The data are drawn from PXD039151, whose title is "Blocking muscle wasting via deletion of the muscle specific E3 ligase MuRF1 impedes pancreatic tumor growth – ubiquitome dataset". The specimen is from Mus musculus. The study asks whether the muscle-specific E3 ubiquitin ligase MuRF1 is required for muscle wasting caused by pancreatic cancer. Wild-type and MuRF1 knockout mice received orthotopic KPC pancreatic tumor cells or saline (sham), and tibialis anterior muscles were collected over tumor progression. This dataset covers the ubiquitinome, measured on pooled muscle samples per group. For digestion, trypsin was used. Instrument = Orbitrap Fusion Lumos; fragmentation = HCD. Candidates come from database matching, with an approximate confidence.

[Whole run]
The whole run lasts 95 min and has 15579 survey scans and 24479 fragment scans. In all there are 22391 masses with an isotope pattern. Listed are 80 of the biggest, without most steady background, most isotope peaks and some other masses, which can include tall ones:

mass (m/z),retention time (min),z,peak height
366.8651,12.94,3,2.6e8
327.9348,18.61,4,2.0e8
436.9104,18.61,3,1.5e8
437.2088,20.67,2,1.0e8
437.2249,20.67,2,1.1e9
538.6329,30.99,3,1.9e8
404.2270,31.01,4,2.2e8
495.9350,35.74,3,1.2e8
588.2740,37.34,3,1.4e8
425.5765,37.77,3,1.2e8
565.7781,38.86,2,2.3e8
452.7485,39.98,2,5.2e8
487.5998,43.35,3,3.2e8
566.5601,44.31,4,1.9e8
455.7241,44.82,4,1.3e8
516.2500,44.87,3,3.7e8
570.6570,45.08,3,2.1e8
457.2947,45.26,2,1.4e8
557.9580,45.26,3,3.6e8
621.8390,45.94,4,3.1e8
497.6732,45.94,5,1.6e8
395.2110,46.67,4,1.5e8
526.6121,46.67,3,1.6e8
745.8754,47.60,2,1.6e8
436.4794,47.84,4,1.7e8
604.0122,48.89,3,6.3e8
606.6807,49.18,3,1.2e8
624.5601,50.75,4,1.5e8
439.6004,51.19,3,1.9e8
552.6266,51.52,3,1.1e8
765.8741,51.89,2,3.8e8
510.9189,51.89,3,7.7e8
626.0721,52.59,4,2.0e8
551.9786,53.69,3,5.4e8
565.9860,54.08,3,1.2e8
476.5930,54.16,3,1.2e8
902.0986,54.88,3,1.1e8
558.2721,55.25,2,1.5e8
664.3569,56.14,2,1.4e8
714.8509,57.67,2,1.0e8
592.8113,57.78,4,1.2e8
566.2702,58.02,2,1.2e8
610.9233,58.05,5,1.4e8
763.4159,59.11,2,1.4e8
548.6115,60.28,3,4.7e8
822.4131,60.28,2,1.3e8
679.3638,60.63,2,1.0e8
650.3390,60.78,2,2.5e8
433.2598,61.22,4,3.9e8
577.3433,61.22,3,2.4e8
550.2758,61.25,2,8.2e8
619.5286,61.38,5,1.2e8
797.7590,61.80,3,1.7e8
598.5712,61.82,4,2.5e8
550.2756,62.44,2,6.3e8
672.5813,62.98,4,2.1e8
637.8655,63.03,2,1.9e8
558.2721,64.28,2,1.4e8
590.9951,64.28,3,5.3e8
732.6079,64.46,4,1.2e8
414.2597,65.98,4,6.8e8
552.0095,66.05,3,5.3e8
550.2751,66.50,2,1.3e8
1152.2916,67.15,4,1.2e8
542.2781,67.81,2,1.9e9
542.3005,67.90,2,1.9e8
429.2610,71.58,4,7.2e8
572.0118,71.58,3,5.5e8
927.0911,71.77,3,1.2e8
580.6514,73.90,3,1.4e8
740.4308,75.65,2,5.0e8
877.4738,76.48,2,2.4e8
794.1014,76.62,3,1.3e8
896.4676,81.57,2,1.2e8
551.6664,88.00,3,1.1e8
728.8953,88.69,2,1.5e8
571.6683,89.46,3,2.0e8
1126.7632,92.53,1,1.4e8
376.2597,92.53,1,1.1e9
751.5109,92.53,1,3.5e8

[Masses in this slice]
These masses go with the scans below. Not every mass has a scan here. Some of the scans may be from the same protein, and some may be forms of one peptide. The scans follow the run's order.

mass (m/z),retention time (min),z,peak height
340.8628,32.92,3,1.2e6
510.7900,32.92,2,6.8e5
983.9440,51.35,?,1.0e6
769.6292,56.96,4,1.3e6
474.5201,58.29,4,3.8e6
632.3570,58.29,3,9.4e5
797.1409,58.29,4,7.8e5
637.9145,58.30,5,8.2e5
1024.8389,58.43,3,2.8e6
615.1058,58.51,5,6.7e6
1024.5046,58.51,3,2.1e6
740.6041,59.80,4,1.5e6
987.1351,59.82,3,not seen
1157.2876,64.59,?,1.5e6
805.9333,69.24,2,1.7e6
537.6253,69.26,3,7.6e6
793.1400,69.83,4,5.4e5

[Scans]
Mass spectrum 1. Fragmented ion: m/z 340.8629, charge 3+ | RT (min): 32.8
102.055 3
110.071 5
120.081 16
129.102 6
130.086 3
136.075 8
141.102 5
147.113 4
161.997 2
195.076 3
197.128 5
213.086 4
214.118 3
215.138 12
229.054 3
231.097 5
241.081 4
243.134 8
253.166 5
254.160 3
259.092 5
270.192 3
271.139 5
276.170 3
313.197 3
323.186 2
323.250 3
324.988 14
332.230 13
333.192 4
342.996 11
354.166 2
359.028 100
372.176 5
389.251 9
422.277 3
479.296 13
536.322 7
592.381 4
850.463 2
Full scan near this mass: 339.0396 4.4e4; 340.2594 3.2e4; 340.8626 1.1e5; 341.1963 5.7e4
Identified fragments:
  102.055 imm E
  120.081 imm F
  129.102 y(1)-18
  130.086 y(1)-17
  147.113 y(1)
  215.138 a(2)
  243.134 b(2)
  354.166 b(3)-18
  372.176 b(3)
  389.251 y(2)
  536.322 y(3)
Proposed sequence: IEEIFK[GG]K
Match confidence: 99%
Source protein: Creatine kinase M-type (Ckm, P07310)

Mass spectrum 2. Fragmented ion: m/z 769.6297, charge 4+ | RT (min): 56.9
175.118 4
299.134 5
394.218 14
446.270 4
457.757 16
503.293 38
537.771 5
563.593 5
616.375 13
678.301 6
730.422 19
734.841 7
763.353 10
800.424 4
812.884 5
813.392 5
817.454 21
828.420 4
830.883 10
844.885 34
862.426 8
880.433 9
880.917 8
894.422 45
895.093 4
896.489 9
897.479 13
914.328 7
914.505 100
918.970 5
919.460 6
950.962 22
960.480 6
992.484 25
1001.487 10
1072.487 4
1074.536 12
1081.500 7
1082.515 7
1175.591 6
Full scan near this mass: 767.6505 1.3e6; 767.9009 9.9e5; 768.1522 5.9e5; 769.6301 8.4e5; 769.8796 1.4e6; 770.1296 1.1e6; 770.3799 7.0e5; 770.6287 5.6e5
Identified fragments:
  175.118 y(1)
  299.134 int. PSN
  394.218 b(4)
  446.270 y(4)
  457.757 y(9)^2
  503.293 y(5)
  537.771 y(10)^2
  563.593 b(14)^3
  616.375 y(6)
  678.301 b(11)^2
  730.422 y(7)
  734.841 b(12)^2
  763.353 b(13)^2
  800.424 y(8)-17
  813.392 y(21)^3
  817.454 y(8)
  844.885 b(14)^2
  894.422 b(15)^2
  896.489 y(9)-18
  897.479 y(9)-17
  914.505 y(9)
  950.962 b(16)^2
  992.484 b(17)-18^2
  1001.487 b(17)^2
  1074.536 y(10)
  1081.500 b(18)^2
  1175.591 y(11)
Proposed sequence: KAGHPFM[Oxidation]W[Trp->Kynurenin]NEHLGYVLTC[Carbamidomethyl]PSNLGTGLR
Match confidence: 65%
Also possible: KAGHP[Oxidation]FMW[Trp->Kynurenin]NEHLGYVLTC[Carbamidomethyl]PSNLGTGLR (15%)
These differ only in where the modification sits.
Source protein: Creatine kinase M-type (Ckm, P07310), if the peptide is right

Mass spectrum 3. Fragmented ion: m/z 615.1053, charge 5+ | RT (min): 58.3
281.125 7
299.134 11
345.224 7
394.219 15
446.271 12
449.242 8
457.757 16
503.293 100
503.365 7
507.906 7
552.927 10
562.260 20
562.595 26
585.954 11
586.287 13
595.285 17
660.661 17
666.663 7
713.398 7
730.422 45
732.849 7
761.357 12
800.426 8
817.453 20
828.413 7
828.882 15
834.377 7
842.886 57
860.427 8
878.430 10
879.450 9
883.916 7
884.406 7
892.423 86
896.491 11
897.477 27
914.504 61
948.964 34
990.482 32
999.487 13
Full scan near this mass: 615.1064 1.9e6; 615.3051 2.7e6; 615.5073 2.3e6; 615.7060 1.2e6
Identified fragments:
  281.125 int. PSN-18
  299.134 int. PSN
  345.224 y(3)
  394.219 b(4)
  446.271 y(4)
  449.242 y(9)-17^2
  457.757 y(9)^2
  503.293 y(5)
  507.906 b(13)^3
  562.260 b(14)^3
  562.595 b(14)^3 isotope
  595.285 b(15)^3
  666.663 b(17)^3
  713.398 y(7)-17
  730.422 y(7)
  732.849 b(12)^2
  761.357 b(13)^2
  800.426 y(8)-17
  817.453 y(8)
  834.377 b(14)-17^2
  842.886 b(14)^2
  883.916 b(15)-17^2
  892.423 b(15)^2
  896.491 y(9)-18
  897.477 y(9)-17
  914.504 y(9)
  948.964 b(16)^2
  990.482 b(17)-18^2
  999.487 b(17)^2
Proposed sequence: KAGHPFM[Oxidation]WNEHLGYVLTC[Carbamidomethyl]PSNLGTGLR
Match confidence: 99%
Source protein: Creatine kinase M-type (Ckm, P07310)

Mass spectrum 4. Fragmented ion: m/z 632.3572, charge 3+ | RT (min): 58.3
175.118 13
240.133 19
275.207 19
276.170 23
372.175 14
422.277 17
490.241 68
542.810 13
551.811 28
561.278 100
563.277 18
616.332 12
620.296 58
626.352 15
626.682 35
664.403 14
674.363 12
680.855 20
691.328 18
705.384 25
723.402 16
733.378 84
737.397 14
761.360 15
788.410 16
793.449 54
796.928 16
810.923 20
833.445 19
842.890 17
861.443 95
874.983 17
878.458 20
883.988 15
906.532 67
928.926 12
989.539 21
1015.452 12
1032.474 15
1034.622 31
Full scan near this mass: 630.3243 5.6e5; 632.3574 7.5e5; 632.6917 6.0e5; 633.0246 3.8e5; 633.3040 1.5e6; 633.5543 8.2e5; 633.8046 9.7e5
Identified fragments:
  275.207 y(2)
  276.170 int. FK
  372.175 int. IEE
  422.277 y(3)
  542.810 b(9)-18^2
  551.811 b(9)^2
  563.277 b(4)
  616.332 b(10)^2
  620.296 b(5)
  626.352 prec-18^3
  626.682 prec-17^3
  664.403 y(5)
  680.855 b(11)^2
  705.384 a(6)
  733.378 b(6)
  737.397 b(12)^2
  793.449 y(6)
  810.923 b(13)^2
  833.445 a(7)
  861.443 b(7)
  874.983 b(14)^2
  906.532 y(7)
  989.539 b(8)
  1034.622 y(8)
Proposed sequence: RFC[Carbamidomethyl]VGLQKIEEIFKK
Match confidence: 99%
Source protein: Creatine kinase M-type (Ckm, P07310)

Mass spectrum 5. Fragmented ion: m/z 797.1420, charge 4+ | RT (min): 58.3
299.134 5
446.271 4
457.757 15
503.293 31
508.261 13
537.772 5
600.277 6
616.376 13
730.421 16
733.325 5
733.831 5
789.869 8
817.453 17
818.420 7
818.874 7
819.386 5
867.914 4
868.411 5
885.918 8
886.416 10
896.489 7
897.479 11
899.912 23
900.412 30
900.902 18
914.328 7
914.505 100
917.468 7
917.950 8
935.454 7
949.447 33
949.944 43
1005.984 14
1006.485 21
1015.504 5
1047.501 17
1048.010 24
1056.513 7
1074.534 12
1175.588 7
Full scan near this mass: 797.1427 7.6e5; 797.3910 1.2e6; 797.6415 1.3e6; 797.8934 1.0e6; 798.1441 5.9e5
Against scan 3, the neutral mass is about 114.05 Da heavier. Recurring here: scan 3's y(4), y(5), y(7), y(8), y(9) and y(9)^2. Moved by the same mass, divided by the ion's charge: that scan's b(4) to 508.261, b(12)^2 to 789.869, b(14)^2 to 899.912, b(15)^2 to 949.447, b(16)^2 to 1005.984.
Identified fragments:
  299.134 int. PSN
  446.271 y(4)
  457.757 y(9)^2
  503.293 y(5)
  508.261 b(4)
  537.772 y(10)^2
  600.277 b(9)^2
  616.376 y(6)
  730.421 y(7)
  733.325 b(11)^2
  733.831 b(11)^2 isotope
  789.869 b(12)^2
  817.453 y(8)
  819.386 b(20)^3
  896.489 y(9)-18
  897.479 y(9)-17
  899.912 b(14)^2
  900.412 b(14)^2 isotope
  914.505 y(9)
  949.447 b(15)^2
  949.944 b(15)^2 isotope
  1005.984 b(16)^2
  1006.485 b(16)^2 isotope
  1047.501 b(17)-18^2
  1048.010 b(17)-17^2
  1056.513 b(17)^2
  1074.534 y(10)
  1175.588 y(11)
Proposed sequence: K[GG]AGHPFM[Oxidation]WNEHLGYVLTC[Carbamidomethyl]PSNLGTGLR
Match confidence: 99%
Source protein: Creatine kinase M-type (Ckm, P07310)

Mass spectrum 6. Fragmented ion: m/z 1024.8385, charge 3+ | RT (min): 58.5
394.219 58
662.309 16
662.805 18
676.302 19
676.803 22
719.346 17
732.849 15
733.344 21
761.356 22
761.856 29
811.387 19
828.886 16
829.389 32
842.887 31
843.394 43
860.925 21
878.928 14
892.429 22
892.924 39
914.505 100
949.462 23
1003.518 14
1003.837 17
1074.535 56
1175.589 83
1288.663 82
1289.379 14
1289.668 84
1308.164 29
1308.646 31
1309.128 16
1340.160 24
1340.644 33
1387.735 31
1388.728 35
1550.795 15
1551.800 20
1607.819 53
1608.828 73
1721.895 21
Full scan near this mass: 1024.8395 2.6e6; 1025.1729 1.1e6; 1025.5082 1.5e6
Identified fragments:
  394.219 b(4)
  676.302 b(11)^2
  676.803 b(11)^2 isotope
  732.849 b(12)^2
  733.344 b(12)^2 isotope
  761.356 b(13)^2
  761.856 b(13)^2 isotope
  842.887 b(14)^2
  843.394 b(14)^2 isotope
  892.429 b(15)^2
  892.924 b(15)^2 isotope
  914.505 y(9)
  1074.535 y(10)
  1175.589 y(11)
  1288.663 y(12)
  1289.668 y(12) isotope
  1387.735 y(13)
  1388.728 y(13) isotope
  1550.795 y(14)
  1551.800 y(14) isotope
  1607.819 y(15)
  1608.828 y(15) isotope
Proposed sequence: KAGHPFM[Oxidation]WNEHLGYVLTC[Carbamidomethyl]PSNLGTGLR as its M+1 isotope
Match confidence: 70%
Also possible: KAGHPFM[Oxidation]WN[Deamidated]EHLGYVLTC[Carbamidomethyl]PSNLGTGLR (5%)
Either deamidation, or the instrument picked a heavier isotope.
Source protein: Creatine kinase M-type (Ckm, P07310), if the peptide is right

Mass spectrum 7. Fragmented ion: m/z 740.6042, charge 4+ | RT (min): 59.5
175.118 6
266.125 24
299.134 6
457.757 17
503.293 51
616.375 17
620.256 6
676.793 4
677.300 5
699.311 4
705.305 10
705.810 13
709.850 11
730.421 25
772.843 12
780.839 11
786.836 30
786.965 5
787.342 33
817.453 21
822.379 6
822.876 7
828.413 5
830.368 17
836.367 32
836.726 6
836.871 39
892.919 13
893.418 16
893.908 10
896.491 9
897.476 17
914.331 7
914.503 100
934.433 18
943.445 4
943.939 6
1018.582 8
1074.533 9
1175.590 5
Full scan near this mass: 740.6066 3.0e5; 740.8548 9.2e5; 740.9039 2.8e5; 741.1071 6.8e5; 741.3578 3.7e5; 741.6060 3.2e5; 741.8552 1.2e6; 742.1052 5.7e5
Identified fragments:
  175.118 y(1)
  266.125 b(3)
  299.134 int. PSN
  457.757 y(9)^2
  503.293 y(5)
  616.375 y(6)
  620.256 b(10)^2
  676.793 b(11)^2
  677.300 b(11)^2 isotope
  705.305 b(12)^2
  705.810 b(12)^2 isotope
  730.421 y(7)
  786.836 b(13)^2
  787.342 b(13)^2 isotope
  817.453 y(8)
  836.367 b(14)^2
  836.871 b(14)^2 isotope
  892.919 b(15)^2
  893.418 b(15)^2 isotope
  896.491 y(9)-18
  897.476 y(9)-17
  914.503 y(9)
  934.433 b(16)-18^2
  943.445 b(16)^2
  943.939 b(16)^2 isotope
  1074.533 y(10)
  1175.590 y(11)
Proposed sequence: AGHP[Oxidation]FM[Oxidation]WNEHLGYVLTC[Carbamidomethyl]PSNLGTGLR
Match confidence: 35%
Also possible: AGHPFM[Oxidation]W[Oxidation]NEHLGYVLTC[Carbamidomethyl]PSNLGTGLR (25%); AGHP[Oxidation]FMW[Oxidation]NEHLGYVLTC[Carbamidomethyl]PSNLGTGLR (5%)
These differ only in where the modification sits.
Source protein: Creatine kinase M-type (Ckm, P07310), if the peptide is right

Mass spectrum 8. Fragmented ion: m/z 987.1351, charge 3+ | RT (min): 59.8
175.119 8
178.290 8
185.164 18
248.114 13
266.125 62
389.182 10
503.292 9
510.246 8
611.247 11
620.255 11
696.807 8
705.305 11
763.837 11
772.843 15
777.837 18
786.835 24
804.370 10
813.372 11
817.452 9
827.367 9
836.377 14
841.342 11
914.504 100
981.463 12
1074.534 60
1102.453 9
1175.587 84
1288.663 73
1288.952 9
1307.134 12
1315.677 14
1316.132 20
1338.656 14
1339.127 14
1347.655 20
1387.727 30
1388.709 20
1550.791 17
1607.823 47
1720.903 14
Relative to scan 3, this peptide measures about 112.11 Da lighter. Recurring here: that scan's y(5), y(8) and y(9). Moved by the same mass, divided by the ion's charge: that scan's b(13)^2 to 705.305 (b(12)^2 here), b(14)^2 to 786.835 (b(13)^2 here), b(15)^2 to 836.377 (b(14)^2 here).
Identified fragments:
  175.119 y(1)
  248.114 b(3)-18
  266.125 b(3)
  503.292 y(5)
  510.246 b(5)
  611.247 b(10)-18^2
  620.255 b(10)^2
  705.305 b(12)^2
  777.837 b(13)-18^2
  786.835 b(13)^2
  817.452 y(8)
  827.367 b(14)-18^2
  836.377 b(14)^2
  841.342 b(7)-18
  914.504 y(9)
  981.463 prec-17^3
  1074.534 y(10)
  1102.453 b(9)
  1175.587 y(11)
  1288.663 y(12)
  1338.656 y(23)-18^2
  1339.127 y(23)-17^2
  1347.655 y(23)^2
  1387.727 y(13)
  1550.791 y(14)
  1607.823 y(15)
  1720.903 y(16)
Proposed sequence: AGHPFMW[Dioxidation]NEHLGYVLTC[Carbamidomethyl]PSNLGTGLR
Match confidence: 75%
Also possible: AGHPFM[Dioxidation]WNEHLGYVLTC[Carbamidomethyl]PSNLGTGLR (10%)
These differ only in where the modification sits.
Source protein: Creatine kinase M-type (Ckm, P07310)

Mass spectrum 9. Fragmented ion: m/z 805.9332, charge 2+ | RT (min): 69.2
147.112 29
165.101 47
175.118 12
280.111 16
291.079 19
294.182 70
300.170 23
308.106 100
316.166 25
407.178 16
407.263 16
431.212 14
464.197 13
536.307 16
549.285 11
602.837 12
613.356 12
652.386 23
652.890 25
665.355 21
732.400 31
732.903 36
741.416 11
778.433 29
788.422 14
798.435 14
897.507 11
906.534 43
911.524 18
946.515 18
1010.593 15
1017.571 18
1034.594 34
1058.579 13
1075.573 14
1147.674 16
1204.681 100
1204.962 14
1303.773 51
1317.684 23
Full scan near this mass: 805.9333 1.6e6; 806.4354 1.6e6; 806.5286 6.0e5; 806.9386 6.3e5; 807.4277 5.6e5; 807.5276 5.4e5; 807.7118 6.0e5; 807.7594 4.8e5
Identified fragments:
  147.112 y(1)
  280.111 a(2)
  294.182 y(2)
  308.106 b(2)
  407.178 b(3)
  407.263 y(3)
  464.197 b(4)
  536.307 y(4)
  652.386 y(11)^2
  652.890 y(11)^2 isotope
  665.355 y(5)
  732.400 y(12)^2
  732.903 y(12)^2 isotope
  778.433 y(6)
  906.534 y(7)
  946.515 b(8)
  1017.571 y(8)-17
  1034.594 y(8)
  1075.573 b(9)
  1147.674 y(9)
  1204.681 y(10)
  1303.773 y(11)
  1317.684 b(11)
Proposed sequence: FC[Carbamidomethyl]VGLQKIEEIFK
Match confidence: 99%
Source protein: Creatine kinase M-type (Ckm, P07310)

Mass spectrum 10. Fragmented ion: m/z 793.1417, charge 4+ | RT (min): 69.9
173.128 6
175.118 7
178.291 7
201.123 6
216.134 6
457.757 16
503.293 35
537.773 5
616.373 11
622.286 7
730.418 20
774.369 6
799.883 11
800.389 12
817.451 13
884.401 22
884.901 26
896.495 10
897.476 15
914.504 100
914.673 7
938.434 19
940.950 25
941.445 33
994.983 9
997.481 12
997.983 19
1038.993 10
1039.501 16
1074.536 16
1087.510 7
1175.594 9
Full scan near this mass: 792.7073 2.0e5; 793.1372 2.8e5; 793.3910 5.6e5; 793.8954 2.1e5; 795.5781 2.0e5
Identified fragments:
  175.118 y(1)
  216.134 b(2)
  457.757 y(9)^2
  503.293 y(5)
  537.773 y(10)^2
  616.373 y(6)
  622.286 b(5)
  730.418 y(7)
  774.369 b(12)^2
  817.451 y(8)
  884.401 b(14)^2
  884.901 b(14)^2 isotope
  896.495 y(9)-18
  897.476 y(9)-17
  914.504 y(9)
  940.950 b(15)^2
  941.445 b(15)^2 isotope
  997.481 b(16)^2
  997.983 b(16)^2 isotope
  1038.993 b(17)-18^2
  1039.501 b(17)-17^2
  1074.536 y(10)
  1175.594 y(11)
Proposed sequence: SKNYEFMWNPHLGYILTC[Carbamidomethyl]PSNLGTGLR as its M+1 isotope
Match confidence: 75%
Also possible: K[GG]AGHPFMWNEHLGYVLTC[Carbamidomethyl]PSNLGTGLR (15%)
Different peptides fit this precursor.

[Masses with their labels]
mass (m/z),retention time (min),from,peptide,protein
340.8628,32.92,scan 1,IEEIFK[GG]K,Ckm
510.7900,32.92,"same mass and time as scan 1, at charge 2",IEEIFK[GG]K,Ckm
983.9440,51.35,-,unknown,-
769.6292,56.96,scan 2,KAGHPFM[Oxidation]W[Trp->Kynurenin]NEHLGYVLTC[Carbamidomethyl]PSNLGTGLR (uncertain),"Ckm, if the peptide is right"
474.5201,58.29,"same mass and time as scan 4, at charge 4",RFC[Carbamidomethyl]VGLQKIEEIFKK,Ckm
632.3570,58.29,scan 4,RFC[Carbamidomethyl]VGLQKIEEIFKK,Ckm
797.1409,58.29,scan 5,K[GG]AGHPFM[Oxidation]WNEHLGYVLTC[Carbamidomethyl]PSNLGTGLR,Ckm
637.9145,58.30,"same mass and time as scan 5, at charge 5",K[GG]AGHPFM[Oxidation]WNEHLGYVLTC[Carbamidomethyl]PSNLGTGLR,Ckm
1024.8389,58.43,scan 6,KAGHPFM[Oxidation]WNEHLGYVLTC[Carbamidomethyl]PSNLGTGLR as its M+1 isotope (uncertain),"Ckm, if the peptide is right"
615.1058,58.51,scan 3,KAGHPFM[Oxidation]WNEHLGYVLTC[Carbamidomethyl]PSNLGTGLR,Ckm
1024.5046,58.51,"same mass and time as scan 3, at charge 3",KAGHPFM[Oxidation]WNEHLGYVLTC[Carbamidomethyl]PSNLGTGLR,Ckm
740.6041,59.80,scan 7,AGHP[Oxidation]FM[Oxidation]WNEHLGYVLTC[Carbamidomethyl]PSNLGTGLR (only a guess),"Ckm, if the peptide is right"
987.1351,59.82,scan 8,AGHPFMW[Dioxidation]NEHLGYVLTC[Carbamidomethyl]PSNLGTGLR (site uncertain),Ckm
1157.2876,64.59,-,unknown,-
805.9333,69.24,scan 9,FC[Carbamidomethyl]VGLQKIEEIFK,Ckm
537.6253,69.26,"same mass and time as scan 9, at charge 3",FC[Carbamidomethyl]VGLQKIEEIFK,Ckm
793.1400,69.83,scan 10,SKNYEFMWNPHLGYILTC[Carbamidomethyl]PSNLGTGLR as its M+1 isotope (uncertain),-

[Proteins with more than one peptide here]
- Scans 1, 3, 4, 5, 8 and 9: 5 peptides of Creatine kinase M-type (Ckm, P07310). These scans cover residues 252-292 of its 381 residues. Scans 2, 6 and 7 may belong here too.